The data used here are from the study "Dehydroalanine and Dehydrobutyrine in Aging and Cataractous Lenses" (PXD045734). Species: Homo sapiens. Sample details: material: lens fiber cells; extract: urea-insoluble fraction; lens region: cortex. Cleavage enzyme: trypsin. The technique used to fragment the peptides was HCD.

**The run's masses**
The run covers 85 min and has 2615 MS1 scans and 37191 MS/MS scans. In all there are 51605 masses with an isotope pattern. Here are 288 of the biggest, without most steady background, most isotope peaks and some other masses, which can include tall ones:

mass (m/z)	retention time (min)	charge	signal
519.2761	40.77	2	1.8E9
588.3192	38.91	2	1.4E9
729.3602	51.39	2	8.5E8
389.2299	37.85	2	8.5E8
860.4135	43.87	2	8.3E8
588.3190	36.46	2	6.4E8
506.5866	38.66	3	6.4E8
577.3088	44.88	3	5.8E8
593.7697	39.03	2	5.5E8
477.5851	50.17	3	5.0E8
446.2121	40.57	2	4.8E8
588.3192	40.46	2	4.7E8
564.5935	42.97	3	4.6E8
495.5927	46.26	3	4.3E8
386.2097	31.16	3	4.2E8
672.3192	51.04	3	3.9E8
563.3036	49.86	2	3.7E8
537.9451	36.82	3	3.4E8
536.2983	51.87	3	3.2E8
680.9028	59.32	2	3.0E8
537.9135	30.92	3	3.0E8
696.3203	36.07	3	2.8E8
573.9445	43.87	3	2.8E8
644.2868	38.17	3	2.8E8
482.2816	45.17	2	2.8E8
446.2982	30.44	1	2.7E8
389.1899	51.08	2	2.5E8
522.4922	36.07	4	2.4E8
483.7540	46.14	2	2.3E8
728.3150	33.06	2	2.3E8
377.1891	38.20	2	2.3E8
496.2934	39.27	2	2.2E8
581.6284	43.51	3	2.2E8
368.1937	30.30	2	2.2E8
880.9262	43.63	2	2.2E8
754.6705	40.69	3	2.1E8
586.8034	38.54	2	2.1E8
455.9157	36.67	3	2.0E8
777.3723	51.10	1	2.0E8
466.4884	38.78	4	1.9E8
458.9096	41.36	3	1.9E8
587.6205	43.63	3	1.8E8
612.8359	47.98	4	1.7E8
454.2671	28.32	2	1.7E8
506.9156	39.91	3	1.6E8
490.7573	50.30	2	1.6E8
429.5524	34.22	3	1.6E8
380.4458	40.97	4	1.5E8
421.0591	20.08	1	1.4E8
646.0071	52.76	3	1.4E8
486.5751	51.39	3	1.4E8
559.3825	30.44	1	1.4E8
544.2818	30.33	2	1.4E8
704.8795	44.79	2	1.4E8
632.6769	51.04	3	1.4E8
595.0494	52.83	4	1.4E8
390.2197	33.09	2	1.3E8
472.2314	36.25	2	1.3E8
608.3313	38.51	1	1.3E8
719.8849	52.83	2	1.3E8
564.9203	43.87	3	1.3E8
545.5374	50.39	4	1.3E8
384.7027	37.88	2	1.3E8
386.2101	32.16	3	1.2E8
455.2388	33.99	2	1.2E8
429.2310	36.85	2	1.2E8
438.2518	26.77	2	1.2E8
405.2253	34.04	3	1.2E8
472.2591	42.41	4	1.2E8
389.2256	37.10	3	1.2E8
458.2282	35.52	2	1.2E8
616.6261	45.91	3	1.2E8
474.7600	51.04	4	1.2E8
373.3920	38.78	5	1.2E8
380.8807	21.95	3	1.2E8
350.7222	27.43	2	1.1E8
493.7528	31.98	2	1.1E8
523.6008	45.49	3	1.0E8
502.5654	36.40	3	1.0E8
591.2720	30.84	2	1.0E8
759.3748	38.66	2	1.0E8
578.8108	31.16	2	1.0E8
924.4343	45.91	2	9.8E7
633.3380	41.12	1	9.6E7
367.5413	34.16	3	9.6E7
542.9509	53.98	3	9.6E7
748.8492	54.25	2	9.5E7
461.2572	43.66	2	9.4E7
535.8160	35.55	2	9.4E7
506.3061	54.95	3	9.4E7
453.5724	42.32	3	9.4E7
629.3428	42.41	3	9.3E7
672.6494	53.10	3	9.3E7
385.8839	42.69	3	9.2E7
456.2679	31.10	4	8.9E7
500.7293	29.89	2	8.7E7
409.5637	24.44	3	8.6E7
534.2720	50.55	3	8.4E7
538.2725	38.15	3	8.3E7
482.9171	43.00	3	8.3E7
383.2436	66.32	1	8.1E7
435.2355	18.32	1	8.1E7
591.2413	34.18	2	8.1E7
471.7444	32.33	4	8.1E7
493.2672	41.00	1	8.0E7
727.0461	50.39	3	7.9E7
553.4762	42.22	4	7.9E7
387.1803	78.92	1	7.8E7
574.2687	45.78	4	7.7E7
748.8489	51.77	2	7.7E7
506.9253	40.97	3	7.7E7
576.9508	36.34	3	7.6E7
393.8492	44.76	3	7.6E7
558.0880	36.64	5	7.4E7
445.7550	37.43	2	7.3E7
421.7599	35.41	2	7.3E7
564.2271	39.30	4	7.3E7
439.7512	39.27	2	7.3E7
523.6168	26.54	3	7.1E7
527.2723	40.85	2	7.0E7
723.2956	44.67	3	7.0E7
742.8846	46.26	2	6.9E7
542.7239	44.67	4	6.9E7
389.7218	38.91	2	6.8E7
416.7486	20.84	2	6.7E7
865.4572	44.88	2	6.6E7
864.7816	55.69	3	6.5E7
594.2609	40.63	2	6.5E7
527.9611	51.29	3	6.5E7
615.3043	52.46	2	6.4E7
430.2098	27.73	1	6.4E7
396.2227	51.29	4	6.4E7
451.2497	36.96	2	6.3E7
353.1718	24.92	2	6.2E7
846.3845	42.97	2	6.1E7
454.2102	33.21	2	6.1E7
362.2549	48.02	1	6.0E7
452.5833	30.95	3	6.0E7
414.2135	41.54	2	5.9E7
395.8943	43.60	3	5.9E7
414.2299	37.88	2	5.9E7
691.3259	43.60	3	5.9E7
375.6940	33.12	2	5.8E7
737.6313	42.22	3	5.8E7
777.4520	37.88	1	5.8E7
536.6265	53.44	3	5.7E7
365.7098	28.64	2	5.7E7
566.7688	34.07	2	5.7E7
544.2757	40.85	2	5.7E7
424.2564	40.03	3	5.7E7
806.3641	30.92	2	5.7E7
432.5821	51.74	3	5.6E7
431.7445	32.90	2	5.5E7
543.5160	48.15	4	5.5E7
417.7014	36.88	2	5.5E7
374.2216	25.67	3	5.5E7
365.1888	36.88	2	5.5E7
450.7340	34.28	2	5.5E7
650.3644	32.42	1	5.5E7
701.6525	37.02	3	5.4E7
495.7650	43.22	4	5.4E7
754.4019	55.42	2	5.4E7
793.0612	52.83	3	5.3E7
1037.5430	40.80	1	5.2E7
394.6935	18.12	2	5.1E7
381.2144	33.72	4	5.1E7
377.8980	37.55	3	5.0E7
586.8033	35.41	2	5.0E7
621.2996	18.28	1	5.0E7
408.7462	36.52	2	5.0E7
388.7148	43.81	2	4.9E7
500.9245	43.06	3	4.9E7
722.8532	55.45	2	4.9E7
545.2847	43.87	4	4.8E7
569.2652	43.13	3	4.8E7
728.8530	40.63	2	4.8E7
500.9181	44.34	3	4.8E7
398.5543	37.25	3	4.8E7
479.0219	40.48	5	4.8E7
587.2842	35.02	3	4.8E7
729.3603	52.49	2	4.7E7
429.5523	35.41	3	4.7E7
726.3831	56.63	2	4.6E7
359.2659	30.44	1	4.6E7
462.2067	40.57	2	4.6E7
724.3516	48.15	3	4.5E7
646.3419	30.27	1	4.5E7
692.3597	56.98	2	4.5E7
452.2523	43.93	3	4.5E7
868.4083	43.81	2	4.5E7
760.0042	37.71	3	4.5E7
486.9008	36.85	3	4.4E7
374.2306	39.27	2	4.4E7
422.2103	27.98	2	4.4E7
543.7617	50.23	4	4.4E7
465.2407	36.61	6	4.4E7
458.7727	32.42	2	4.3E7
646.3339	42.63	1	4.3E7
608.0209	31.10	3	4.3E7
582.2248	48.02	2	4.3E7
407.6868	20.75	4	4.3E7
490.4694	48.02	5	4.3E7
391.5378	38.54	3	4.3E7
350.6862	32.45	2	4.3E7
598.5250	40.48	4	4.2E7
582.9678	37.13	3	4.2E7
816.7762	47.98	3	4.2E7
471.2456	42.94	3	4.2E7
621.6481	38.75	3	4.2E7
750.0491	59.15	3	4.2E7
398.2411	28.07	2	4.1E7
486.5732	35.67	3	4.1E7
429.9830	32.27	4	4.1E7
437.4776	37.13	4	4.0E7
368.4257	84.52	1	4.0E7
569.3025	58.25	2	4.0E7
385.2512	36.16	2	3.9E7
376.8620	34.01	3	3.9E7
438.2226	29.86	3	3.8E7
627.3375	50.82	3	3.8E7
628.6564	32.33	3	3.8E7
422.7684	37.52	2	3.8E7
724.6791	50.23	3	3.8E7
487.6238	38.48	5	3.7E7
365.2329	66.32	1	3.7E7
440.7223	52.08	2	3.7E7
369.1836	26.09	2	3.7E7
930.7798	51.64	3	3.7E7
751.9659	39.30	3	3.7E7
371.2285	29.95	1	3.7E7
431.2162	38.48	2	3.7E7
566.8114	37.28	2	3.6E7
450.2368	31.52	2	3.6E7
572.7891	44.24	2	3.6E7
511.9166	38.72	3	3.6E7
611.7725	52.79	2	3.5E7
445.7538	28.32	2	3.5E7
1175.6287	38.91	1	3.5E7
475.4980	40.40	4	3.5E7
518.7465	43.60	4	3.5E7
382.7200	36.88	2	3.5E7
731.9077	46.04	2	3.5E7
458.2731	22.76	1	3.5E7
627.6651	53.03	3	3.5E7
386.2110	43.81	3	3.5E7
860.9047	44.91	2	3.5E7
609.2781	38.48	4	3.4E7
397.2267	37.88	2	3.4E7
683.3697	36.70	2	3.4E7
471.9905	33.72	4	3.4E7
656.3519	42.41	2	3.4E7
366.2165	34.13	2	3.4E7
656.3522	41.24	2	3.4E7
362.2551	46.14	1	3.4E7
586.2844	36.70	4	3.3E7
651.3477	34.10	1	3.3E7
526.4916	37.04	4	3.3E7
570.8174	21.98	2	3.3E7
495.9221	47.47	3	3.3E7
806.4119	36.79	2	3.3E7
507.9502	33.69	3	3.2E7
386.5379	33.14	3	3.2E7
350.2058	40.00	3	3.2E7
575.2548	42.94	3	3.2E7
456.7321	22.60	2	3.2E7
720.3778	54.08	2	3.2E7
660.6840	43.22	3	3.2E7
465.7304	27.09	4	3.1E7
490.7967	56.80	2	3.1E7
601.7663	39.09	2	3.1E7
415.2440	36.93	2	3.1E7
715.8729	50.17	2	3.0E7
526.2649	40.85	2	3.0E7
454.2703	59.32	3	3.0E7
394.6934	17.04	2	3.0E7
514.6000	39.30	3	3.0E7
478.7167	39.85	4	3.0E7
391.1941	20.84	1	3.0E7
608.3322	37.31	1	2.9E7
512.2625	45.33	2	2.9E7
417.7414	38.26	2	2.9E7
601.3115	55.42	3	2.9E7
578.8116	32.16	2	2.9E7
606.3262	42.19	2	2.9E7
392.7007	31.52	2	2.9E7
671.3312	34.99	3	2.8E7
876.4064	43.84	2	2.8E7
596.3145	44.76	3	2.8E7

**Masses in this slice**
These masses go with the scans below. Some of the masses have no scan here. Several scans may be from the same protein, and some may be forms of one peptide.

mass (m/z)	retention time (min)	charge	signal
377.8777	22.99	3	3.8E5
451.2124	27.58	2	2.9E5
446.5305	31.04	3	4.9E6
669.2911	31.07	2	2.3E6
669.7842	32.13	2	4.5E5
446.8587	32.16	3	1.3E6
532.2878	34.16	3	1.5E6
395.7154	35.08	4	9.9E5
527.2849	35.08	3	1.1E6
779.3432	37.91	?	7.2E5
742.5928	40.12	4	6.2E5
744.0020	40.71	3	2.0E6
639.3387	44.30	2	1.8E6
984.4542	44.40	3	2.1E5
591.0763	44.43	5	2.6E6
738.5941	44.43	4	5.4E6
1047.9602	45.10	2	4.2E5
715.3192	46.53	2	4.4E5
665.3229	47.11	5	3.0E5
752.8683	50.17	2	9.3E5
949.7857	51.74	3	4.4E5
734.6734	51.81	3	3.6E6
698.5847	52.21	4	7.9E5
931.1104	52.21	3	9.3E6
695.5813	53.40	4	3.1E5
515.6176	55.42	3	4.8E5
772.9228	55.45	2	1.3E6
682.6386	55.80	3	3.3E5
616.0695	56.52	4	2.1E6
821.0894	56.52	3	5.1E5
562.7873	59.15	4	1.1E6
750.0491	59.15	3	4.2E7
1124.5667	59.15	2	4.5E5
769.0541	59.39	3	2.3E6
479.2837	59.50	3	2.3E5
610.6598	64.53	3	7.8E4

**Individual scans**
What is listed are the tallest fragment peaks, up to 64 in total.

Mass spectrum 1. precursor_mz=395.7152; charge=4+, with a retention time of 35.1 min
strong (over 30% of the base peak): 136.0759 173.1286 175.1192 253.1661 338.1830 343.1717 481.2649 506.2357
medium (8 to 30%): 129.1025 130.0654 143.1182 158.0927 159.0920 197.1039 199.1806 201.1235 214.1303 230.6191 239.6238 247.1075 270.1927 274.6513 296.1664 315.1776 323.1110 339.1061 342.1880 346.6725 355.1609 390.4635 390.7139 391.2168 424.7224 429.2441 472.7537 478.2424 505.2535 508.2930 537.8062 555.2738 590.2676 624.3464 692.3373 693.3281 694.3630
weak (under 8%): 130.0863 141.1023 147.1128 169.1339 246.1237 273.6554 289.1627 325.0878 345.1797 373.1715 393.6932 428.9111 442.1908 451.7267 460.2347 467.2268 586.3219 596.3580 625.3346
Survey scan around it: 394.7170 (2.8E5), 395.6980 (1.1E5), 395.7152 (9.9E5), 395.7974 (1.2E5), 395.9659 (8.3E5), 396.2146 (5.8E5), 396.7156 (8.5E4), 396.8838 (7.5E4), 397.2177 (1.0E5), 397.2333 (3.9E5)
Identified fragments: 175.12 y1 +R, 338.18 y2 +Y, 467.23 y3 +E, 692.34 y5 +PQ, 346.67 y5^2, 424.72 y6^2 +R, 481.26 y7^2 +L, 537.81 y8^2 +L, 214.13 b2 +GR, 343.17 b3 +Q(deam), 506.24 b4 +Y, 158.09 y1-NH3, 472.75 y7-NH3^2, 197.10 b2-NH3, 694.36 b11-H2O^2, 315.18 a3, 478.24 a4, 270.19 int LR, 355.16 int PQE, 136.08 imm. Y
Sequence: GRQ(deam)YLLRPQEYR - probable, 95%
Source protein: Gamma-crystallin C (CRYGC, P07315)

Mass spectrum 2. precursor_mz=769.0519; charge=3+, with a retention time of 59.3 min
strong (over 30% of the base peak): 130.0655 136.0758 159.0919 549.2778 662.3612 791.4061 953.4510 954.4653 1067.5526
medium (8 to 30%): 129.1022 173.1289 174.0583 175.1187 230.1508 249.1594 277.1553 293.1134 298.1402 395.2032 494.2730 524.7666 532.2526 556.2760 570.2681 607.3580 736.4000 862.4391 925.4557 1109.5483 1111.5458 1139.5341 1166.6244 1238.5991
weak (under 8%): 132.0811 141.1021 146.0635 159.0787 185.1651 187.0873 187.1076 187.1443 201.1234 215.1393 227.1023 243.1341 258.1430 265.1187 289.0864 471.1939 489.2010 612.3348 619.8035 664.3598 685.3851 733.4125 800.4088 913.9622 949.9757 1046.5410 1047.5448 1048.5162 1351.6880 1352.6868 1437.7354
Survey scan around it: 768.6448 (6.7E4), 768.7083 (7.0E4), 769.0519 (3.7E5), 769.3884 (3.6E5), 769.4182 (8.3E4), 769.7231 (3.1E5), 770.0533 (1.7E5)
Identified fragments: 175.12 y1 +R, 549.28 y4 +PNY, 662.36 y5 +L, 791.41 y6 +E, 954.47 y7 +Y, 1067.55 y8 +L, 1166.62 y9 +V, 1352.69 y10 +W, 201.12 b2 +SL, 395.20 b3 +H(cam), 494.27 b4 +V, 607.36 b5 +L, 736.40 b6 +E, 953.45 b8 +GC(cam), 1139.53 b9 +W, 570.27 b9^2, 1238.60 b10 +V, 619.80 b10^2, 1351.69 b11 +L, 532.25 y4-NH3, 173.13 a2, 925.46 a8, 215.14 int LE-CO, 243.13 int LE, 249.16 int LY-CO, 265.12 int YE-CO, 277.16 int LY, 293.11 int YE, 136.08 imm. Y, 159.09 imm. W
Sequence: SLH(cam)VLEGC(cam)WVLYELPNYR - favoured, 65% or (cam)-SLHVLEGC(cam)WVLYELPNYR - outside chance, 5% or none of these - outside chance, 30%
Source protein: Gamma-crystallin C (CRYGC, P07315), if the peptide is right

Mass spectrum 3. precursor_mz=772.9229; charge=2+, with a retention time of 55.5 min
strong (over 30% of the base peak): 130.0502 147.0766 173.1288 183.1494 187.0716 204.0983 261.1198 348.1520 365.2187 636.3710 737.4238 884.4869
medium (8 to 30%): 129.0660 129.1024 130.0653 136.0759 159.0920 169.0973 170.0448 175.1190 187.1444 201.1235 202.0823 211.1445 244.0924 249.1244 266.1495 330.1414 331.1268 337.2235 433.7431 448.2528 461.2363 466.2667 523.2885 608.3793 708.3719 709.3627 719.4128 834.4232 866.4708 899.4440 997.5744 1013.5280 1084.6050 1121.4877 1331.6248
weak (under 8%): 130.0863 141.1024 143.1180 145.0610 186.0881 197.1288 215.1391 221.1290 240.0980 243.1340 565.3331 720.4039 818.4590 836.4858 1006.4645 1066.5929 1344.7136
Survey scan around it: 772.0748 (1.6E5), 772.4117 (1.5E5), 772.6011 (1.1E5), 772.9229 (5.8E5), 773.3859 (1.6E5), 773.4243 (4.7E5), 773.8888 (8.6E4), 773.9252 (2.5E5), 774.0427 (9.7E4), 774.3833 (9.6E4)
Identified fragments: 147.08 y1 +Q, 204.10 y2 +G, 261.12 y3 +G, 348.15 y4 +S, 461.24 y5 +L, 1344.71 y14, 201.12 b2 +TV, 466.27 b5 +PPA, 565.33 b6 +V, 836.49 b9 +TGI, 1084.61 b11 +TF, 129.07 y1-H2O, 130.05 y1-NH3, 186.09 y2-H2O, 187.07 y2-NH3, 244.09 y3-NH3, 330.14 y4-H2O, 331.13 y4-NH3, 448.25 b5-H2O, 1066.59 b11-H2O, 173.13 a2, 141.10 int PA-CO, 145.06 int SG, 169.10 int PA, 187.14 int IT-CO, 197.13 int VP, 202.08 int SGG, 215.14 int IT, 221.13 int TF-CO, 249.12 int TF, 266.15 int PPA, 365.22 int VPPA, 523.29 int PPAVTG
Sequence: TVPPAVTGITFLSGGQ - secure, 99%
Source protein: Fructose-bisphosphate aldolase A (ALDOA, P04075)

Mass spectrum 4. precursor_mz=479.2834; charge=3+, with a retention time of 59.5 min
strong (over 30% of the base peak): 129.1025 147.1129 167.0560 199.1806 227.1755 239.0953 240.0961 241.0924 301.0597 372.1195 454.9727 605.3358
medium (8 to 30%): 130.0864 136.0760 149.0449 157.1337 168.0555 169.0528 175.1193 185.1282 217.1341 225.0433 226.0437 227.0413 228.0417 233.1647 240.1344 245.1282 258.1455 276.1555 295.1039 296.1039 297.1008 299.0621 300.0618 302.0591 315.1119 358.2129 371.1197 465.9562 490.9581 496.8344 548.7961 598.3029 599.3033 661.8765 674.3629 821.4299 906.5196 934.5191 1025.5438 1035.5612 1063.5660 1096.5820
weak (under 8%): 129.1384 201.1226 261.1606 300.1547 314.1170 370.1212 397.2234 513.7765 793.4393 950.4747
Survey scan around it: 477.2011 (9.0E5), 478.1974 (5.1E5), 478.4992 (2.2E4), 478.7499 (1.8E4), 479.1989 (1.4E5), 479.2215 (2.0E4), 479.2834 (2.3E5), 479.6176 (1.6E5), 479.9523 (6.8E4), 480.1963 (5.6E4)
Identified fragments: 147.11 y1 +K, 276.16 y2 +E, 1025.54 y8, 1096.58 y9 +A, 548.80 y9^2, 605.34 y10^2 +L, 661.88 y11^2 +I, 227.18 b2 +II, 129.10 y1-H2O, 130.09 y1-NH3, 258.15 y2-H2O, 199.18 a2
Sequence: IILAAFRN(deam)FLEK - probable, 95%
Source protein: V-type proton ATPase subunit H (ATP6V1H, Q9UI12)

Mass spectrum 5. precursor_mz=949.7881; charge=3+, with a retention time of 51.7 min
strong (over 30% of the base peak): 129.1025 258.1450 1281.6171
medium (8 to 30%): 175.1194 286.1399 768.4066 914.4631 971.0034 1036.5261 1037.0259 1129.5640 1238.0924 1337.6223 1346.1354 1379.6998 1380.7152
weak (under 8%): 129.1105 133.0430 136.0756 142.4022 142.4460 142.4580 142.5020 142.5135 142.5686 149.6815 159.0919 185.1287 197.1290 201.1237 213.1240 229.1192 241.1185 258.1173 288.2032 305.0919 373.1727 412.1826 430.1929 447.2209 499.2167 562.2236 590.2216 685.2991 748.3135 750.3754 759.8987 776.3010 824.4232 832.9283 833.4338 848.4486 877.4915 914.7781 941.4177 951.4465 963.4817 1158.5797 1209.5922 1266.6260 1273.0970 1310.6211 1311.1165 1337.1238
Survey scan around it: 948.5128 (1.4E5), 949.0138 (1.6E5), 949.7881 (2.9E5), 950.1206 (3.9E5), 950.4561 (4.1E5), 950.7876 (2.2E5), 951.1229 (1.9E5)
Identified fragments: 175.12 y1 +R, 288.20 y2 +L, 877.49 y7, 1379.70 y11, 768.41 y12^2 +R, 832.93 y13^2 +E, 914.46 y14^2 +Y, 971.00 y15^2 +L, 1036.53 y16^2 +M, 1129.56 y17^2 +W, 1209.59 y18^2 +C(cam), 1238.09 y19^2 +G, 1281.62 y20^2 +S, 1346.14 y21^2 +E, 286.14 b2 +(cam)-VE, 373.17 b3 +S, 430.19 b4 +G, 590.22 b5 +C(cam), 776.30 b6 +W, 1337.12 b21^2, 759.90 y12-NH3^2, 824.42 y13-NH3^2, 1273.10 y20-NH3^2, 1337.62 y21-NH3^2, 412.18 b4-H2O, 129.10 a1, 258.15 a2, 748.31 a6, 305.09 int SGC(cam), 133.04 imm. C(cam), 136.08 imm. Y, 159.09 imm. W, 833.43 y13^2 13C, 1037.03 y16^2 13C, 1380.72 y11 13C
Sequence: (cam)-VESGC(cam)WMLYERPNYQGQQYLLR - probable, 85% or none of these - outside chance, 15%
Source protein: Gamma-crystallin C (CRYGC, P07315)

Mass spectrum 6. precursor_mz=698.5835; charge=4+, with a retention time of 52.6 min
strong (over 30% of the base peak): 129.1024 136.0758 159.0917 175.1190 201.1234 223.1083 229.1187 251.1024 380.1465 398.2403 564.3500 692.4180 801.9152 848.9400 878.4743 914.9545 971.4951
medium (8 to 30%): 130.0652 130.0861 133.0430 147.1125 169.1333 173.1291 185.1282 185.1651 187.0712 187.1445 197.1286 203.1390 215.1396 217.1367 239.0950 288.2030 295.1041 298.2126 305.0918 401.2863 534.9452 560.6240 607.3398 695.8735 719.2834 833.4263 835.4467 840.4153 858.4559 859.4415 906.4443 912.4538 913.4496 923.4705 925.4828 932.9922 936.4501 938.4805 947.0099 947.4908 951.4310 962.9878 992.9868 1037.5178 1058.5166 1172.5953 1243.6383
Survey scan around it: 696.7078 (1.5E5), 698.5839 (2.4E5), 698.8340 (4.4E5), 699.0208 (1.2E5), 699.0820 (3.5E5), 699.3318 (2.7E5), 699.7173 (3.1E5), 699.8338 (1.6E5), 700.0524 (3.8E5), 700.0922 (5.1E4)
Identified fragments: 175.12 y1 +R, 288.20 y2 +L, 401.29 y3 +L, 564.35 y4 +Y, 878.47 y7 +GQ(deam)Q, 833.43 y13^2, 914.95 y14^2 +Y, 971.50 y15^2 +L, 229.12 b2 +VE, 719.28 b6, 906.44 y14-NH3^2, 962.99 y15-NH3^2, 201.12 a2, 187.07 int GQ(deam), 305.09 int SGC(cam), 133.04 imm. C(cam), 136.08 imm. Y, 159.09 imm. W
Sequence: VESGC(cam)WMLYERPNYQGQ(deam)QYLLR - probable, 85% or VESGC(cam)WMLYERPNYQGQQ(deam)YLLR - outside chance, 10%
Source protein: Gamma-crystallin C (CRYGC, P07315)

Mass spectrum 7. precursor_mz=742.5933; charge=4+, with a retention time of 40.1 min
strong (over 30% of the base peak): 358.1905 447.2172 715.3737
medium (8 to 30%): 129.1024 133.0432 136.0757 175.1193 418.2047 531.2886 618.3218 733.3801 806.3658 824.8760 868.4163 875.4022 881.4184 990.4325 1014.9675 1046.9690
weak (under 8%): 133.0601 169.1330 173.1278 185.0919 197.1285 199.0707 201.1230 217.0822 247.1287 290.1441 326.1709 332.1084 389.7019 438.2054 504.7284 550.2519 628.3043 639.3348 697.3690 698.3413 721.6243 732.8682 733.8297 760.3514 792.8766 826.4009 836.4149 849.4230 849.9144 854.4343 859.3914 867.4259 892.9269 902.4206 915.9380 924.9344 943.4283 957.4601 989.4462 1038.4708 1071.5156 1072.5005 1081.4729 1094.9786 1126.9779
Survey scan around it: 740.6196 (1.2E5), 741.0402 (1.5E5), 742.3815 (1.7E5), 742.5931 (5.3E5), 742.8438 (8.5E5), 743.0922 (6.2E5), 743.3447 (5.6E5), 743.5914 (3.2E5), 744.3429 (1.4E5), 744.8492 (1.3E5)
Identified fragments: 175.12 y1 +R, 290.14 y2 +D, 418.20 y3 +Q, 531.29 y4 +I, 618.32 y5 +S, 715.37 y6 +P, 358.19 y6^2, 875.40 y7 +C(cam), 438.21 y7^2, 990.43 y8 +D, 1081.47 y18^2, 806.37 b6, 943.43 b7 +H, 1071.52 b8 +K, 760.35 b12^2, 824.88 b13^2 +E, 550.25 b13^3, 881.42 b14^2 +L, 924.93 b15^2 +S, 989.45 b16^2 +E, 1046.97 b17^2 +D, 1126.98 b18^2 +C(cam), 697.37 y6-H2O, 698.34 y6-NH3, 915.94 b15-H2O^2, 173.13 int LS-CO, 185.09 int PS, 199.07 int SE-H2O, 201.12 int LS, 217.08 int SE, 332.11 int SED, 133.04 imm. C(cam), 136.08 imm. Y
Sequence: LYEREDHKGLM(ox)MELSEDC(cam)PSIQDR - uncertain, 50% or LYEREDHKGLMM(ox)ELSEDC(cam)PSIQDR - uncertain, 45%
Source protein: Gamma-crystallin C (CRYGC, P07315)

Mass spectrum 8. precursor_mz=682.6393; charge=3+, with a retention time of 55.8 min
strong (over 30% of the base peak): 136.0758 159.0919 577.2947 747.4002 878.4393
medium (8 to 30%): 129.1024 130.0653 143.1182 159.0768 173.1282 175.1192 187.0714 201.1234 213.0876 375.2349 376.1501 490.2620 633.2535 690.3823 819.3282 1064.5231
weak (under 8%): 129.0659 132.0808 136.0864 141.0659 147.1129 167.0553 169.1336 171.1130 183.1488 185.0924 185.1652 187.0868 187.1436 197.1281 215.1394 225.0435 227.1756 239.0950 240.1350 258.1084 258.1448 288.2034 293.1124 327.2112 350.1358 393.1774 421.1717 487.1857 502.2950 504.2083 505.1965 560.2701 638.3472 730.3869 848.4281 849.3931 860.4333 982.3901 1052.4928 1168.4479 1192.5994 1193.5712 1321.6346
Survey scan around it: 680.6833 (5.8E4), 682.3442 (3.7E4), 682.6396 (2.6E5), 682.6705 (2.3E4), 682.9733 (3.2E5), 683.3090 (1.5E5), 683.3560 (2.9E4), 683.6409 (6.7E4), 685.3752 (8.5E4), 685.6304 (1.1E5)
Identified fragments: 175.12 y1 +R, 288.20 y2 +I, 375.23 y3 +S, 490.26 y4 +D, 577.29 y5 +S, 690.38 y6 +L, 747.40 y7 +G, 878.44 y8 +M, 1064.52 y9 +W, 1193.57 y10 +Q(deam), 1321.63 y11 +Q, 187.07 b2 +GE, 350.14 b3 +Y, 982.39 b8, 1168.45 b9 +W, 560.27 y5-NH3, 860.43 y8-H2O, 159.08 a2, 143.12 int GL-CO, 171.11 int GL, 173.13 int LS-CO, 185.09 int PD-CO, 201.12 int LS, 213.09 int PD, 240.14 int GLS-H2O, 258.11 int QQ(deam), 258.14 int GLS, 293.11 int EY, 376.15 int YPD, 421.17 int YQQ(deam), 504.21 int PDYQ, 505.20 int EYPD, 633.25 int PDYQQ(deam), 819.33 int PDYQQ(deam)W, 136.08 imm. Y, 159.09 imm. W
Sequence: GEYPDYQQ(deam)WMGLSDSIR - favoured, 80% or GEYPDYQ(deam)QWMGLSDSIR - outside chance, 20%
Source protein: Gamma-crystallin C (CRYGC, P07315) (or a close relative)

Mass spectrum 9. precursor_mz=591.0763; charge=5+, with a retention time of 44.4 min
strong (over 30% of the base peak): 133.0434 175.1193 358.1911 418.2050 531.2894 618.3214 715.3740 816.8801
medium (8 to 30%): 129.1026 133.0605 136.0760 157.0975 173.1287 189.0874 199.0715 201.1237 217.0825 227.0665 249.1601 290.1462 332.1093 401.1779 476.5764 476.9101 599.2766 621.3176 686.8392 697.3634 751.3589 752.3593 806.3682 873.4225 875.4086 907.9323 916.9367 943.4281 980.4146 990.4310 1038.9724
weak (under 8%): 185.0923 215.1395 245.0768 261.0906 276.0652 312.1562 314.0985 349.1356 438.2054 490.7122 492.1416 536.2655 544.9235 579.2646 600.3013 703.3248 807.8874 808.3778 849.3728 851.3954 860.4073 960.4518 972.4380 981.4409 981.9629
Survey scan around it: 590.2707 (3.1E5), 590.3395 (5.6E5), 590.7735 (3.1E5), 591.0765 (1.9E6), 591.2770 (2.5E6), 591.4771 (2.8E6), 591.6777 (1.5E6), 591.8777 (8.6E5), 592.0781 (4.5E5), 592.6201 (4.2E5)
Identified fragments: 175.12 y1 +R, 290.15 y2 +D, 418.21 y3 +Q, 531.29 y4 +I, 618.32 y5 +S, 715.37 y6 +P, 358.19 y6^2, 875.41 y7 +C(cam), 438.21 y7^2, 990.43 y8 +D, 806.37 b6, 943.43 b7 +H, 536.27 b8^2 +K, 621.32 b10^2 +GL, 686.84 b11^2 +M, 752.36 b12^2 +M, 816.88 b13^2 +E, 544.92 b13^3, 873.42 b14^2 +L, 916.94 b15^2 +S, 1038.97 b17^2 +ED, 401.18 y3-NH3, 697.36 y6-H2O, 907.93 b15-H2O^2, 249.16 a2, 157.10 int PS-CO, 173.13 int LS-CO, 185.09 int PS, 189.09 int SE-CO, 199.07 int SE-H2O, 201.12 int LS, 217.08 int SE, 227.07 int ED-H2O, 245.08 int ED, 261.09 int ME, 276.07 int DC(cam), 314.10 int SED-H2O, 332.11 int SED, 492.14 int SEDC(cam), 133.04 imm. C(cam), 136.08 imm. Y
Sequence: LYEREDHKGLMMELSEDC(cam)PSIQDR - secure, 99%
Source protein: Gamma-crystallin C (CRYGC, P07315)

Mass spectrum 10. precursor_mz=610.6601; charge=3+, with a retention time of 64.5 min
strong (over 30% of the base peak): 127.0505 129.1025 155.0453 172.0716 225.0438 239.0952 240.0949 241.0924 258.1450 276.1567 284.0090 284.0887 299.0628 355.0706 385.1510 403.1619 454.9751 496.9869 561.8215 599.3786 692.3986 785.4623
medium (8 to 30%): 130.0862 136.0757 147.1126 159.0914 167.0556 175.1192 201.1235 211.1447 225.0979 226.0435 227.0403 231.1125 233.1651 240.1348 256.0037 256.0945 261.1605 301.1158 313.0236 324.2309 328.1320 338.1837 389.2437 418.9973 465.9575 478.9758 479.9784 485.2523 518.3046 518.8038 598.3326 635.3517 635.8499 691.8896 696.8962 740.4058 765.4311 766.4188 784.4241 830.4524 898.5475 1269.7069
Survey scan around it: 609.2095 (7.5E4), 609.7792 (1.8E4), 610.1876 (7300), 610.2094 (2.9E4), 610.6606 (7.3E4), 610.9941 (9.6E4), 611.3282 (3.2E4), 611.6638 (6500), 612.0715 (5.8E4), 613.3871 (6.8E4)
Identified fragments: 147.11 y1 +K, 276.16 y2 +E, 389.24 y3 +I, 599.38 y5 +PL, 785.46 y6 +W, 898.55 y7 +L, 518.30 y8^2 +H, 561.82 y9^2 +S, 1269.71 y10 +F, 635.35 y10^2, 691.89 y11^2 +L, 765.43 y12^2 +F, 172.07 b2 +GN, 301.12 b3 +E, 129.10 y1-H2O, 130.09 y1-NH3, 258.15 y2-H2O, 155.05 b2-NH3, 284.09 b3-NH3, 324.23 int PLI, 338.18 int SHL, 485.25 int LFSH, 159.09 imm. W, 518.80 y8^2 13C, 635.85 y10^2 13C
Sequence: GNEFLFSHLWPLIEK - secure, 99%
Source protein: Isoamyl acetate-hydrolyzing esterase 1 homolog (IAH1, Q2TAA2)

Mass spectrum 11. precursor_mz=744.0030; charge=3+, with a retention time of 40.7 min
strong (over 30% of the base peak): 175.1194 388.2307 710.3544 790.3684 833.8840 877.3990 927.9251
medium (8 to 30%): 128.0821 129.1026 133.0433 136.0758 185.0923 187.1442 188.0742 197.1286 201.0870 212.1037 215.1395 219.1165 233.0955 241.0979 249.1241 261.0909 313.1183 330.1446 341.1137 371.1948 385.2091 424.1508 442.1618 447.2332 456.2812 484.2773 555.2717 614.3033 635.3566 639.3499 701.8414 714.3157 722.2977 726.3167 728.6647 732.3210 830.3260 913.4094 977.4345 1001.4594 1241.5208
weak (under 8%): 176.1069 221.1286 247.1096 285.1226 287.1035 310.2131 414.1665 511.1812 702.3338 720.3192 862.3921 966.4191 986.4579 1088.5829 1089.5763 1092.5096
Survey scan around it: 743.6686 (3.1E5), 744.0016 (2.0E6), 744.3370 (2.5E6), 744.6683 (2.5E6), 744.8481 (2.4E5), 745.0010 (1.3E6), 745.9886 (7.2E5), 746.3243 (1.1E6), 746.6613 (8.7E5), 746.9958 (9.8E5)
Identified fragments: nothing assigned
Sequence: not identified

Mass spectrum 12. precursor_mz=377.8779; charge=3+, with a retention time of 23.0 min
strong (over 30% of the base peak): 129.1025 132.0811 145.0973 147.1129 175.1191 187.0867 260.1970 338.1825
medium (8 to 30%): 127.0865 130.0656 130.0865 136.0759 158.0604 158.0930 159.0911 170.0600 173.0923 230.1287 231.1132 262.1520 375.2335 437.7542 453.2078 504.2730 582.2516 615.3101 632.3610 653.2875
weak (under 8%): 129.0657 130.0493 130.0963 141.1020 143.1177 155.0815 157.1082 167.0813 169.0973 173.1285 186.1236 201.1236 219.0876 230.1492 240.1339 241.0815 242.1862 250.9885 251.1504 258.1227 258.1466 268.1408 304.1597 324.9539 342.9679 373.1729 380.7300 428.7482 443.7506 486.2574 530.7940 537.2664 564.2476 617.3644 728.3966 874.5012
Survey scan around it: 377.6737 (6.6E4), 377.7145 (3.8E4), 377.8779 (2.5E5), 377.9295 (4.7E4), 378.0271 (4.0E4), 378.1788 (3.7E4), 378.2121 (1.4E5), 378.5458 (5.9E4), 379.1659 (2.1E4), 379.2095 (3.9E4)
Identified fragments: 147.11 y1 +K, 260.20 y2 +L, 504.27 y4 +EN(deam), 632.36 y5 +K, 380.73 y6^2 +K, 874.50 y8 +GG, 437.75 y8^2, 530.79 y9^2 +W, 258.12 b2 +AW, 129.10 y1-H2O, 130.09 y1-NH3, 242.19 y2-H2O, 486.26 y4-H2O, 428.75 y8-H2O^2, 230.13 a2, 373.17 int KEN(deam), 159.09 imm. W
Sequence: AWGGKKEN(deam)LK - secure, 98%
Source protein: Fructose-bisphosphate aldolase A (ALDOA, P04075)

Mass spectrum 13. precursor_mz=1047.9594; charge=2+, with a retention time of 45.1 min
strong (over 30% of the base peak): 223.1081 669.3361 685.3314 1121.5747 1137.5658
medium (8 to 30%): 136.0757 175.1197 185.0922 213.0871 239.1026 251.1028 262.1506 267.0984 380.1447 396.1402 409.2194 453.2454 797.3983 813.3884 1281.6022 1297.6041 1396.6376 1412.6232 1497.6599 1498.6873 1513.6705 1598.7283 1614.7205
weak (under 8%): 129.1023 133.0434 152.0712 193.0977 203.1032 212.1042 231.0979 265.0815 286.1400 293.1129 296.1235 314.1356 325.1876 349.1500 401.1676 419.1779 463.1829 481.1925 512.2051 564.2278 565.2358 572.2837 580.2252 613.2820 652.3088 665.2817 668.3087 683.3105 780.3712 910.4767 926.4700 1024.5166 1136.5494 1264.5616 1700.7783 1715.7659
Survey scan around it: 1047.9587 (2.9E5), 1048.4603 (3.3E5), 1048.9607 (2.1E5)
Identified fragments: 175.12 y1 +R, 262.15 y2 +S, 409.22 y3 +F, 572.28 y4 +Y, 669.34 y5 +P, 797.40 y6 +Q, 910.48 y7 +L, 1024.52 y8 +N, 1137.57 y9 +P(ox), 1297.60 y10 +C(cam), 1412.62 y11 +D, 1513.67 y12 +T, 1614.72 y13 +T, 1715.77 y14 +T, 251.10 b2 +SY, 380.14 b3 +E, 481.19 b4 +T, 652.31 y5-NH3, 780.37 y6-NH3, 463.18 b4-H2O, 564.23 b5-H2O, 665.28 b6-H2O, 223.11 a2, 185.09 int TT-H2O, 203.10 int TT, 213.09 int ET-H2O, 231.10 int ET, 293.11 int YE, 419.18 int TTTD, 453.25 int NLQP, 133.04 imm. C(cam), 136.08 imm. Y
Sequence: SYETTTDC(cam)P(ox)NLQPYFSR - uncertain, 40% or none of these - uncertain, 60%
Source protein: Gamma-crystallin C (CRYGC, P07315), if the peptide is right

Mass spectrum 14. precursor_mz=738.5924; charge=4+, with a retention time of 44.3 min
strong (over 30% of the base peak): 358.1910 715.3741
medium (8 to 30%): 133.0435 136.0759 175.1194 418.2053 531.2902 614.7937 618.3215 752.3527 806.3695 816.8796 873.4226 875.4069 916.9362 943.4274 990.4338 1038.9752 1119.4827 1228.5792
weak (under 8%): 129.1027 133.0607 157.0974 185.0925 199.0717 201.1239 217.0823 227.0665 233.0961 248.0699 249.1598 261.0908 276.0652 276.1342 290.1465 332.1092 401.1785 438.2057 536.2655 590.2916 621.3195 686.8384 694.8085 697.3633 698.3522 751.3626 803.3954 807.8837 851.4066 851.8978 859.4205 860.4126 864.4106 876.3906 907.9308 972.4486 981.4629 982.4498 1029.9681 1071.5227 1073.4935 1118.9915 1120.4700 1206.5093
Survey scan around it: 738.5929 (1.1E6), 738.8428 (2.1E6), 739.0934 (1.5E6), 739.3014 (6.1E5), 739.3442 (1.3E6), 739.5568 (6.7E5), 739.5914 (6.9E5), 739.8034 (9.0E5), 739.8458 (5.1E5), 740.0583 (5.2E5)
The same neutral mass as scan 9, at another charge and at about the same time. Recurring here: that scan's y3, y4, y5, y6, y6^2, y7, y7^2 and y8.
Identified fragments: 175.12 y1 +R, 290.15 y2 +D, 418.21 y3 +Q, 531.29 y4 +I, 618.32 y5 +S, 715.37 y6 +P, 358.19 y6^2, 875.41 y7 +C(cam), 438.21 y7^2, 990.43 y8 +D, 1119.48 y9 +E, 1206.51 y10 +S, 1073.49 y18^2, 806.37 b6, 943.43 b7 +H, 1071.52 b8 +K, 536.27 b8^2, 621.32 b10^2 +GL, 686.84 b11^2 +M, 752.35 b12^2 +M, 816.88 b13^2 +E, 873.42 b14^2 +L, 916.94 b15^2 +S, 981.46 b16^2 +E, 1038.98 b17^2 +D, 1118.99 b18^2 +C(cam), 401.18 y3-NH3, 697.36 y6-H2O, 698.35 y6-NH3, 864.41 b14-H2O^2, 907.93 b15-H2O^2, 972.45 b16-H2O^2, 1029.97 b17-H2O^2, 249.16 a2, 157.10 int PS-CO, 185.09 int PS, 199.07 int SE-H2O, 201.12 int LS, 217.08 int SE, 233.10 int ME-CO, 248.07 int DC(cam)-CO, 261.09 int ME, 276.07 int DC(cam), 332.11 int SED, 133.04 imm. C(cam), 136.08 imm. Y
Sequence: LYEREDHKGLMMELSEDC(cam)PSIQDR - secure, 99%
Source protein: Gamma-crystallin C (CRYGC, P07315)

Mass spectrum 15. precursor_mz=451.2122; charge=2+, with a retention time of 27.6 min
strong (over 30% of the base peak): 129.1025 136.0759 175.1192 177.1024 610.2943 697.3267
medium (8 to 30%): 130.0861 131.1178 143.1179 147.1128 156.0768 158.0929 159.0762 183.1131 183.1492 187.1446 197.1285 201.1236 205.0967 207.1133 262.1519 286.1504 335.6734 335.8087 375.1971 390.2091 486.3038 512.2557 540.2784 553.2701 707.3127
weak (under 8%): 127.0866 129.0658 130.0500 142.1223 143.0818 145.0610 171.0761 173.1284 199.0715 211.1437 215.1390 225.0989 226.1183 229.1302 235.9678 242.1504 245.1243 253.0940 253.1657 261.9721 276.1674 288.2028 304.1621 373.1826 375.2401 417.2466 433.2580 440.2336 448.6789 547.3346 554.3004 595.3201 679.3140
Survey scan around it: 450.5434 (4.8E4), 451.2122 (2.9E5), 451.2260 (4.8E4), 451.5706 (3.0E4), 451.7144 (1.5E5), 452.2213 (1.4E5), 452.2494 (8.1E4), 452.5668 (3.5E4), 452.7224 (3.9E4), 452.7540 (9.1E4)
Identified fragments: 175.12 y1 +R, 276.17 y2 +T, 390.21 y3 +N, 553.27 y4 +Y, 610.29 y5 +G, 697.33 y6 +S, 205.10 b2 +GF, 158.09 y1-NH3, 373.18 y3-NH3, 679.31 y6-H2O, 177.10 a2, 145.06 int SG, 136.08 imm. Y
Sequence: GFSGYNTR - probable, 95%
Source protein: Isoamyl acetate-hydrolyzing esterase 1 homolog (IAH1, Q2TAA2)

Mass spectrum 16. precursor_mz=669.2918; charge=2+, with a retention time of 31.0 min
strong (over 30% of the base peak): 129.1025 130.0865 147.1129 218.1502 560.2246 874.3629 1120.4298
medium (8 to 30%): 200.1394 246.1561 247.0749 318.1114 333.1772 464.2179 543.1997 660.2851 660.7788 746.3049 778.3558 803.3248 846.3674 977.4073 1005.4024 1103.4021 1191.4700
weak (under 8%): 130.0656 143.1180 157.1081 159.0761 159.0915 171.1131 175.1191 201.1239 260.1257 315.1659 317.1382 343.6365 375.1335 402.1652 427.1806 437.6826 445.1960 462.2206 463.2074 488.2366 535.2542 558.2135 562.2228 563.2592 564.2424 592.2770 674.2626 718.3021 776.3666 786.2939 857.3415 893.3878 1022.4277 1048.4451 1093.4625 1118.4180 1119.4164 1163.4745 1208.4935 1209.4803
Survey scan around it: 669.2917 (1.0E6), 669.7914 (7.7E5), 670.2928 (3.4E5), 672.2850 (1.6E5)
Identified fragments: 147.11 y1 +K, 218.15 y2 +A, 333.18 y3 +D, 464.22 y4 +M, 535.25 y5 +A, 592.28 y6 +G, 778.36 y7 +W, 893.39 y8 +D, 317.14 b2 +RC(cam), 445.20 b3 +Q, 560.22 b4 +D, 746.30 b5 +W, 803.32 b6 +G, 402.17 b6^2, 874.36 b7 +A, 437.68 b7^2, 1005.40 b8 +M, 1120.43 b9 +D, 1191.47 b10 +A, 129.10 y1-H2O, 130.09 y1-NH3, 200.14 y2-H2O, 201.12 y2-NH3, 315.17 y3-H2O, 543.20 b4-NH3, 786.29 b6-NH3, 857.34 b7-NH3, 1103.40 b9-NH3, 846.37 a7, 977.41 a8, 1163.47 a10, 660.29 precursor-H2O^2, 660.78 precursor-NH3^2, 247.07 int MD, 318.11 int AMD, 375.13 int GAMD, 159.09 imm. W
Sequence: RC(cam)QDWGAMDAK - secure, 99%
Source protein: Gamma-crystallin C (CRYGC, P07315)

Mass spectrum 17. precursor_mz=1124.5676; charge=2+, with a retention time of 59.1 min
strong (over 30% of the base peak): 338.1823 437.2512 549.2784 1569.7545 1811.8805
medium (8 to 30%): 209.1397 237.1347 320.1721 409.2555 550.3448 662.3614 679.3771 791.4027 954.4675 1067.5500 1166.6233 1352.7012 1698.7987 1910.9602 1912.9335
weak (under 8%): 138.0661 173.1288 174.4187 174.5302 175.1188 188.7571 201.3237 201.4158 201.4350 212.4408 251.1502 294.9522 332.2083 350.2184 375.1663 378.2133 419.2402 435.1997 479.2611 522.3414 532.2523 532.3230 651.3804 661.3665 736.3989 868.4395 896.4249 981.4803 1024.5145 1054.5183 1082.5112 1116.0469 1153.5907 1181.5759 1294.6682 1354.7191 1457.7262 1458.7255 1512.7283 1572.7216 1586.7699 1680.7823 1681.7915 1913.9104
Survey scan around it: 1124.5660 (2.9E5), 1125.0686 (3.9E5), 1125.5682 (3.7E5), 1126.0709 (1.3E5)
Identified fragments: 175.12 y1 +R, 549.28 y4 +PNY, 662.36 y5 +L, 791.40 y6 +E, 954.47 y7 +Y, 1067.55 y8 +L, 1166.62 y9 +V, 1352.70 y10 +W, 1512.73 y11 +C(cam), 1569.75 y12 +G, 1698.80 y13 +E, 1811.88 y14 +L, 1024.51 y16^2 +HV, 338.18 b3 +SLH, 437.25 b4 +V, 679.38 b6 +LE, 736.40 b7 +G, 896.42 b8 +C(cam), 1082.51 b9 +W, 1181.58 b10 +V, 1294.67 b11 +L, 1457.73 b12 +Y, 1586.77 b13 +E, 1910.96 b16 +LPN, 435.20 y3-NH3, 532.25 y4-NH3, 1680.78 y13-H2O, 320.17 b3-H2O, 419.24 b4-H2O, 532.32 b5-H2O, 661.37 b6-H2O, 173.13 a2, 409.26 a4, 651.38 a6, 868.44 a8, 1054.52 a9, 1153.59 a10, 1116.05 precursor-NH3^2, 209.14 int HV-CO, 237.13 int HV, 251.15 int LH, 350.22 int LHV, 375.17 int PNY, 479.26 int HVLE, 1458.73 b12 13C, 1681.79 y13-H2O 13C
Sequence: SLHVLEGC(cam)WVLYELPNYR - secure, 99%
Source protein: Gamma-crystallin C (CRYGC, P07315)

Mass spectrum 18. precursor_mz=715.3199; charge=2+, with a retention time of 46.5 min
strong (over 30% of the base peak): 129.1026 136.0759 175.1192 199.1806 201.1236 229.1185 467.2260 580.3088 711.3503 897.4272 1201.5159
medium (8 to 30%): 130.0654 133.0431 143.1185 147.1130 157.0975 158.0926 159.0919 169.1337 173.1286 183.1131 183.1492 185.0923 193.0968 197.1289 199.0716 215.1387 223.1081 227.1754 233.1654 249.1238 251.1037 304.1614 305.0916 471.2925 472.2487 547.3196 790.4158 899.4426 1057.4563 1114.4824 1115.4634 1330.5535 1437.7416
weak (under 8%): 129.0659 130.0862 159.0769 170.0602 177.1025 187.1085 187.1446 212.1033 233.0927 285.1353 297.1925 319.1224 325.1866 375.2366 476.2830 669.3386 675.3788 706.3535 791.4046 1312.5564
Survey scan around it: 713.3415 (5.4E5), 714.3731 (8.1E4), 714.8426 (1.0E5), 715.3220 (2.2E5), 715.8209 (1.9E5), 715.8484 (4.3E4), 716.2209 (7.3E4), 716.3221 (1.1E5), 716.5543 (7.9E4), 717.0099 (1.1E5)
Identified fragments: 175.12 y1 +R, 304.16 y2 +E, 467.23 y3 +Y, 580.31 y4 +L, 711.35 y5 +M, 897.43 y6 +W, 1057.46 y7 +C(cam), 1114.48 y8 +G, 1201.52 y9 +S, 1330.55 y10 +E, 229.12 b2 +VE, 158.09 y1-NH3, 1312.56 y10-H2O, 201.12 a2, 305.09 int SGC(cam), 133.04 imm. C(cam), 136.08 imm. Y, 159.09 imm. W
Sequence: VESGC(cam)WMLYER - uncertain, 50% or VESGC(cam)WMIYER - uncertain, 50%
Source protein: Gamma-crystallin C (CRYGC, P07315) (or a close relative)

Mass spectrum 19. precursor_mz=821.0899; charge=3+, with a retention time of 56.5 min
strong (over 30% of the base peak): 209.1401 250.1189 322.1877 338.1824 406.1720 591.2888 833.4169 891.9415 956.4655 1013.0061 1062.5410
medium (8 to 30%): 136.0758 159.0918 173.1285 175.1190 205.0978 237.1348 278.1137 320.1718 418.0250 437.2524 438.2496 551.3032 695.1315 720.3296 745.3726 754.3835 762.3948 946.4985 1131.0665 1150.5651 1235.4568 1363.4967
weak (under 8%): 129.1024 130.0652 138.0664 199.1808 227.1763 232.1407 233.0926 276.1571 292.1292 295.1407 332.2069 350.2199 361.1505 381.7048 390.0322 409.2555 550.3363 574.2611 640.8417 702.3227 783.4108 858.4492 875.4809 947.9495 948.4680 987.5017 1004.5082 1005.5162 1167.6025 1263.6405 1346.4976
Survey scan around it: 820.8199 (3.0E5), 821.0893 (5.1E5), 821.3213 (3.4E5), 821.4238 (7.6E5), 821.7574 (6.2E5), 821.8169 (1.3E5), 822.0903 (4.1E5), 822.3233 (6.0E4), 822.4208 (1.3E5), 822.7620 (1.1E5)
Compared with scan 17, the neutral mass is about 213.13 Da heavier. Shared peaks include that scan's b3, b4 and y1. Shifted by that mass, divided by the ion's charge: scan 17's y4 to 762.39 (y6 here), y5 to 875.48 (y7 here), y7 to 1167.60 (y9 here), y16^2 to 1131.07 (y18^2 here).
Identified fragments: 175.12 y1 +R, 232.14 y2 +G, 551.30 y4 +YR, 276.16 y4^2, 762.39 y6 +PN, 381.70 y6^2, 875.48 y7 +L, 438.25 y7^2, 1167.60 y9 +YE, 640.84 y10^2 +L, 783.41 y12^2 +WV, 891.94 y14^2 +GC(cam), 956.47 y15^2 +E, 1013.01 y16^2 +L, 1062.54 y17^2 +V, 1131.07 y18^2 +H, 754.38 y18^3, 338.18 b3 +SLH, 437.25 b4 +V, 550.34 b5 +L, 591.29 b10^2, 745.37 y6-NH3, 858.45 y7-NH3, 987.50 y8-NH3, 1150.57 y9-NH3, 1263.64 y10-NH3, 947.95 y15-NH3^2, 320.17 b3-H2O, 173.13 a2, 409.26 a4, 209.14 int HV-CO, 237.13 int HV, 250.12 int NY-CO, 278.11 int NY, 350.22 int LHV, 136.08 imm. Y, 159.09 imm. W
Sequence: SLHVLEGC(cam)WVLYELPNYRGR - secure, 99%
Source protein: Gamma-crystallin C (CRYGC, P07315)

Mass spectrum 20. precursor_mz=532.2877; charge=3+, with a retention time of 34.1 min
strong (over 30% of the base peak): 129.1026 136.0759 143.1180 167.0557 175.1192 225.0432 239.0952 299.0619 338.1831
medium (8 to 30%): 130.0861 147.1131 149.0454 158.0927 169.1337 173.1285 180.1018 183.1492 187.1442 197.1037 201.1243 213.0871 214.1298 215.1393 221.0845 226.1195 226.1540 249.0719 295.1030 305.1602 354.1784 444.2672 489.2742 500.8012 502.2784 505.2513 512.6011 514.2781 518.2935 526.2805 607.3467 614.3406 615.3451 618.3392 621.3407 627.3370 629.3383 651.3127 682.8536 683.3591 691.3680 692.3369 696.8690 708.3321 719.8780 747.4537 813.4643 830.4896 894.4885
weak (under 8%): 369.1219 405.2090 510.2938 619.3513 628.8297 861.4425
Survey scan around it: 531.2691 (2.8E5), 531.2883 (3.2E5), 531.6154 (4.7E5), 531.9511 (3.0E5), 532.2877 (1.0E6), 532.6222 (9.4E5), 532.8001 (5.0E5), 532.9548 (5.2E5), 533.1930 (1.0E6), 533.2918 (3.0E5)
Against scan 1, this peptide measures about 15.01 Da heavier. Recurring here: that scan's b2, y1 and y2.
Identified fragments: 175.12 y1 +R, 338.18 y2 +Y, 708.33 y5 +P(ox)QE, 627.34 y9^2, 691.37 y10^2 +Q, 214.13 b2 +GR, 505.25 b4 +QY, 618.34 b5 +L, 444.27 b7^2 +LR, 629.34 b10^2 +P(ox)QE, 158.09 y1-NH3, 682.85 y10-NH3^2, 197.10 b2-NH3, 526.28 precursor-H2O^3, 136.08 imm. Y, 683.36 y10-NH3^2 13C
Sequence: GRQYLLRP(ox)QEYR - favoured, 70% or none of these - outside chance, 30%
Source protein: Gamma-crystallin C (CRYGC, P07315), if the peptide is right

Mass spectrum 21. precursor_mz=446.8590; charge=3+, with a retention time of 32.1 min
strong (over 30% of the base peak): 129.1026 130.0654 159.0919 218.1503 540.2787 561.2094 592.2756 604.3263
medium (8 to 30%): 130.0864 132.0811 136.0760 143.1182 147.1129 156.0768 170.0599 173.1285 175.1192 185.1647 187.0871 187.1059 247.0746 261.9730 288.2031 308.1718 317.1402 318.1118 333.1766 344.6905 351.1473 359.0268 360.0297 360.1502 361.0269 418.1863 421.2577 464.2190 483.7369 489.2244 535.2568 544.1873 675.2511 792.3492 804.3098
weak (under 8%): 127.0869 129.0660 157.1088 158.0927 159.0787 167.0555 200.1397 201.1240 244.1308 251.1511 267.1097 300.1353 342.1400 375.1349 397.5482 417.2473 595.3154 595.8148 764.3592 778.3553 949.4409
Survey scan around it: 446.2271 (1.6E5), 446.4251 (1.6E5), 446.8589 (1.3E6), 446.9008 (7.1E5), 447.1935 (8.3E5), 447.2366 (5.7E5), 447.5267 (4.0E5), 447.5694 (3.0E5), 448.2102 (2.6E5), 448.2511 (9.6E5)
Relative to scan 16, the neutral mass is about 0.99 Da heavier. The peaks in common include that scan's b2, y1, y2, y3, y4, y5, y6 and y7. Shifted by that mass: that scan's b4 to 561.21, b6 to 804.31.
Identified fragments: 147.11 y1 +K, 218.15 y2 +A, 333.18 y3 +D, 464.22 y4 +M, 535.26 y5 +A, 592.28 y6 +G, 778.36 y7 +W, 317.14 b2 +RC(cam), 561.21 b4 +Q(deam)D, 804.31 b6 +WG, 129.10 y1-H2O, 130.09 y1-NH3, 200.14 y2-H2O, 201.12 y2-NH3, 544.19 b4-NH3, 418.19 a3, 318.11 int AMD, 375.13 int GAMD, 159.09 imm. W
Sequence: RC(cam)Q(deam)DWGAMDAK - probable, 95%
Source protein: Gamma-crystallin C (CRYGC, P07315)

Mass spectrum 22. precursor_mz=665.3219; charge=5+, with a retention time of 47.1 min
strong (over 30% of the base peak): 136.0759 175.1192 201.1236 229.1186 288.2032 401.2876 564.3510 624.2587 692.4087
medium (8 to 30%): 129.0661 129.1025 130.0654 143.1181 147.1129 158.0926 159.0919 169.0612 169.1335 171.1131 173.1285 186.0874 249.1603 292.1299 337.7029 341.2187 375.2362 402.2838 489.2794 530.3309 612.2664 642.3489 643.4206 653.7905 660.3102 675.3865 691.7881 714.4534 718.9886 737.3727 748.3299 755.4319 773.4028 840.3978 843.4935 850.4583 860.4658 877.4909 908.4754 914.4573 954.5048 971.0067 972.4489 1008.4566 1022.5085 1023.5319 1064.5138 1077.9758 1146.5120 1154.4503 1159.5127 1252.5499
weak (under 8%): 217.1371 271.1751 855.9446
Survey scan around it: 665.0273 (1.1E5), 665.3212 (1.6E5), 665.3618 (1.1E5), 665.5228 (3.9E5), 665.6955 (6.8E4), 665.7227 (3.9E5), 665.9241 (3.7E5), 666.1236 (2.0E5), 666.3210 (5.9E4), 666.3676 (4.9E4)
Relative to scan 5, this peptide measures about 475.23 Da heavier. Recurring here: scan 5's y1, y2, y7, y14^2 and y15^2.
Identified fragments: 175.12 y1 +R, 288.20 y2 +L, 401.29 y3 +L, 564.35 y4 +Y, 692.41 y5 +Q, 877.49 y7 +GQ, 914.46 y14^2, 971.01 y15^2 +L, 691.79 b12^2, 748.33 b13^2 +L, 1077.98 b18^2, 718.99 b18^3, 1159.51 b19^2 +Y, 158.09 y1-NH3, 271.18 y2-NH3, 675.39 y5-NH3, 860.47 y7-NH3, 173.13 int SI-CO, 186.09 int QG, 201.12 int SI, 229.12 int VE, 292.13 int YQ, 136.08 imm. Y, 159.09 imm. W
Sequence: CNSIRVESGCWM(ox)LYERPNYQGQQYLLR - favoured, 80% or CNSIRVESGCW(ox)MLYERPNYQGQQYLLR - outside chance, 10%
Source protein: Gamma-crystallin C (CRYGC, P07315)

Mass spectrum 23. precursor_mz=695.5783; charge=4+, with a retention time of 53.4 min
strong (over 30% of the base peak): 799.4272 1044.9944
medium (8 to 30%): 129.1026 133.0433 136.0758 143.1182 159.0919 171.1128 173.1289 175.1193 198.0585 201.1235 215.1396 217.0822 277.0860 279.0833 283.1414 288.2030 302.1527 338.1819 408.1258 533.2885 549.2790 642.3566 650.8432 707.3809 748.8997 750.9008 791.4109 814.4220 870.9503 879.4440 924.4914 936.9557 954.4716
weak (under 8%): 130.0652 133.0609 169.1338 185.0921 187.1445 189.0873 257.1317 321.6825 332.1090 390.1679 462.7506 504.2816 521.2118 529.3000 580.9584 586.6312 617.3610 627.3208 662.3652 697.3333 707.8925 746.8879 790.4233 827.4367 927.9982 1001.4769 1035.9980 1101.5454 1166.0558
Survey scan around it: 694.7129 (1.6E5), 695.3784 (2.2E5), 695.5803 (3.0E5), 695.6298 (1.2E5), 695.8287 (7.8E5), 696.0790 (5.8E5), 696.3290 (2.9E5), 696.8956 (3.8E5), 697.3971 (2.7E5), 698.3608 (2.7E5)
Identified fragments: 175.12 y1 +R, 288.20 y2 +I, 504.28 y4 +SE, 617.36 y5 +L, 529.30 y8^2 +RFH, 650.84 y10^2 +QD, 707.38 y11^2 +I, 750.90 y12^2 +S, 799.43 y13^2 +P, 533.29 y13^3, 879.44 y14^2 +C(cam), 586.63 y14^3, 936.96 y15^2 +D, 1001.48 y16^2 +E, 1044.99 y17^2 +S, 1101.55 y18^2 +L, 1166.06 y19^2 +E, 171.11 b2 +GL, 302.15 b3 +M, 790.42 y13-H2O^2, 1036.00 y17-H2O^2, 627.32 b6-CH4SO, 143.12 a2, 173.13 int LS-CO, 185.09 int PS, 189.09 int SE-CO, 201.12 int LS, 217.08 int SE, 277.09 int M(ox)E, 279.08 int MM(ox), 332.11 int SED, 338.18 int HLS, 390.17 int M(ox)EL, 408.13 int MM(ox)E, 521.21 int LMM(ox)E, 133.04 imm. C(cam)
Sequence: GLMM(ox)ELSEDC(cam)PSIQDRFHLSEIR - probable, 85% or GLM(ox)MELSEDC(cam)PSIQDRFHLSEIR - outside chance, 10%
Source protein: Gamma-crystallin C (CRYGC, P07315)

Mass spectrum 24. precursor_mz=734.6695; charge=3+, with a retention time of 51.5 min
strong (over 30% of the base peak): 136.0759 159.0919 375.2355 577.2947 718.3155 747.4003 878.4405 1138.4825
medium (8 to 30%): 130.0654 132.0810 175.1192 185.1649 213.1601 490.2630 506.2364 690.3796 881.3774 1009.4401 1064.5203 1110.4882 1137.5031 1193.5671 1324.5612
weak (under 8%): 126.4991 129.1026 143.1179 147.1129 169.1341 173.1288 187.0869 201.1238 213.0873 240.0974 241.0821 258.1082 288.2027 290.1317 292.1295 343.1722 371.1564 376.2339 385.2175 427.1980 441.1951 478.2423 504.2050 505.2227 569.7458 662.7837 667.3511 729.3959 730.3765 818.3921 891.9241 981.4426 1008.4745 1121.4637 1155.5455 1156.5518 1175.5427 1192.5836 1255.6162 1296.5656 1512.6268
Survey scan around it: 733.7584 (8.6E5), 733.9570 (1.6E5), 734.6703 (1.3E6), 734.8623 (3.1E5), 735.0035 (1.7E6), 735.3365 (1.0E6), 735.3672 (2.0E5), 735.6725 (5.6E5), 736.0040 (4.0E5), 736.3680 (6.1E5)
Identified fragments: 175.12 y1 +R, 288.20 y2 +I, 375.24 y3 +S, 490.26 y4 +D, 577.29 y5 +S, 690.38 y6 +L, 747.40 y7 +G, 878.44 y8 +M, 1064.52 y9 +W, 1193.57 y10 +Q(deam), 343.17 b3 +RGE, 506.24 b4 +Y, 718.32 b6 +PD, 881.38 b7 +Y, 441.20 b7^2, 1009.44 b8 +Q, 505.22 b8^2, 1138.48 b9 +Q(deam), 569.75 b9^2, 1324.56 b10 +W, 662.78 b10^2, 1512.63 b12 +MG, 729.40 y7-H2O, 730.38 y7-NH3, 1175.54 y10-H2O, 1121.46 b9-NH3, 478.24 a4, 981.44 a8, 1110.49 a9, 1296.57 a10, 173.13 int LS-CO, 201.12 int LS, 213.09 int PD, 258.11 int QQ(deam), 292.13 int YQ, 136.08 imm. Y, 159.09 imm. W
Sequence: RGEYPDYQQ(deam)WMGLSDSIR - secure, 99%
Source protein: Gamma-crystallin C (CRYGC, P07315) (or a close relative)

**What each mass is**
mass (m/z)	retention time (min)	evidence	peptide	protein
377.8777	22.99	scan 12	AWGGKKEN(deam)LK	ALDOA
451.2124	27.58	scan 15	GFSGYNTR	IAH1
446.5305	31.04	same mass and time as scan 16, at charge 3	RC(cam)QDWGAMDAK	CRYGC
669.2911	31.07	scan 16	RC(cam)QDWGAMDAK	CRYGC
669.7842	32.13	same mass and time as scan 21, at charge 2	RC(cam)Q(deam)DWGAMDAK	CRYGC
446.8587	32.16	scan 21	RC(cam)Q(deam)DWGAMDAK	CRYGC
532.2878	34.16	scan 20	GRQYLLRP(ox)QEYR (uncertain)	CRYGC, if the peptide is right
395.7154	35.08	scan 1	GRQ(deam)YLLRPQEYR	CRYGC
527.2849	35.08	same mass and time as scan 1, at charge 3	GRQ(deam)YLLRPQEYR	CRYGC
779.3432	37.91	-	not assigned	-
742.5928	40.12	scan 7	LYEREDHKGLM(ox)MELSEDC(cam)PSIQDR (site uncertain)	CRYGC
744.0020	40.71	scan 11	not assigned	-
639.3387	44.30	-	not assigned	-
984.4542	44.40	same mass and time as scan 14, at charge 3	LYEREDHKGLMMELSEDC(cam)PSIQDR	CRYGC
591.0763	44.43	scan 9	LYEREDHKGLMMELSEDC(cam)PSIQDR	CRYGC
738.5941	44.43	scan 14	LYEREDHKGLMMELSEDC(cam)PSIQDR	CRYGC
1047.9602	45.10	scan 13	SYETTTDC(cam)P(ox)NLQPYFSR (only a guess)	CRYGC, if the peptide is right
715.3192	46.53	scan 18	VESGC(cam)WMLYER (I or L uncertain)	CRYGC (or a close relative)
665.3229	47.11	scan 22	CNSIRVESGCWM(ox)LYERPNYQGQQYLLR (site uncertain)	CRYGC
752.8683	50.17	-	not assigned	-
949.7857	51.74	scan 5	(cam)-VESGC(cam)WMLYERPNYQGQQYLLR	CRYGC
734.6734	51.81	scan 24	RGEYPDYQQ(deam)WMGLSDSIR	CRYGC (or a close relative)
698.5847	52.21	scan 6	VESGC(cam)WMLYERPNYQGQ(deam)QYLLR (site uncertain)	CRYGC
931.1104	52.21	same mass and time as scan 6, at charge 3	VESGC(cam)WMLYERPNYQGQ(deam)QYLLR (site uncertain)	CRYGC
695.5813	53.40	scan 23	GLMM(ox)ELSEDC(cam)PSIQDRFHLSEIR (site uncertain)	CRYGC
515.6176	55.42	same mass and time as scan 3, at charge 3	TVPPAVTGITFLSGGQ	ALDOA
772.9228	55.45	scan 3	TVPPAVTGITFLSGGQ	ALDOA
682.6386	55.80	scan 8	GEYPDYQQ(deam)WMGLSDSIR (site uncertain)	CRYGC (or a close relative)
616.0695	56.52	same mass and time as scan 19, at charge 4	SLHVLEGC(cam)WVLYELPNYRGR	CRYGC
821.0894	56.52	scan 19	SLHVLEGC(cam)WVLYELPNYRGR	CRYGC
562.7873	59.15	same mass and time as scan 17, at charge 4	SLHVLEGC(cam)WVLYELPNYR	CRYGC
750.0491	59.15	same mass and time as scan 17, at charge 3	SLHVLEGC(cam)WVLYELPNYR	CRYGC
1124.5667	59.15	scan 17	SLHVLEGC(cam)WVLYELPNYR	CRYGC
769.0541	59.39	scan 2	SLH(cam)VLEGC(cam)WVLYELPNYR (uncertain)	CRYGC, if the peptide is right
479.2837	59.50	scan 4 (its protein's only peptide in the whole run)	IILAAFRN(deam)FLEK	ATP6V1H (rests on one peptide)
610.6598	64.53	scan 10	GNEFLFSHLWPLIEK	IAH1

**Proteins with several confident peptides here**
- Scans 1, 5, 6, 7, 8, 9, 14, 16, 17, 18, 19, 21, 22, 23 and 24: 11 peptides of Gamma-crystallin C (CRYGC, P07315). These scans cover residues 33-77 and 92-163 of its 174 residues. 3 of the peptides could also come from a close relative. Scans 2, 13 and 20 may belong here too.
- Scans 3 and 12: 2 peptides of Fructose-bisphosphate aldolase A (ALDOA, P04075). These scans cover residues 260-275 and 313-322 of its 364 residues.
- Scans 10 and 15: 2 peptides of Isoamyl acetate-hydrolyzing esterase 1 homolog (IAH1, Q2TAA2). These scans cover residues 53-60 and 204-218 of its 248 residues.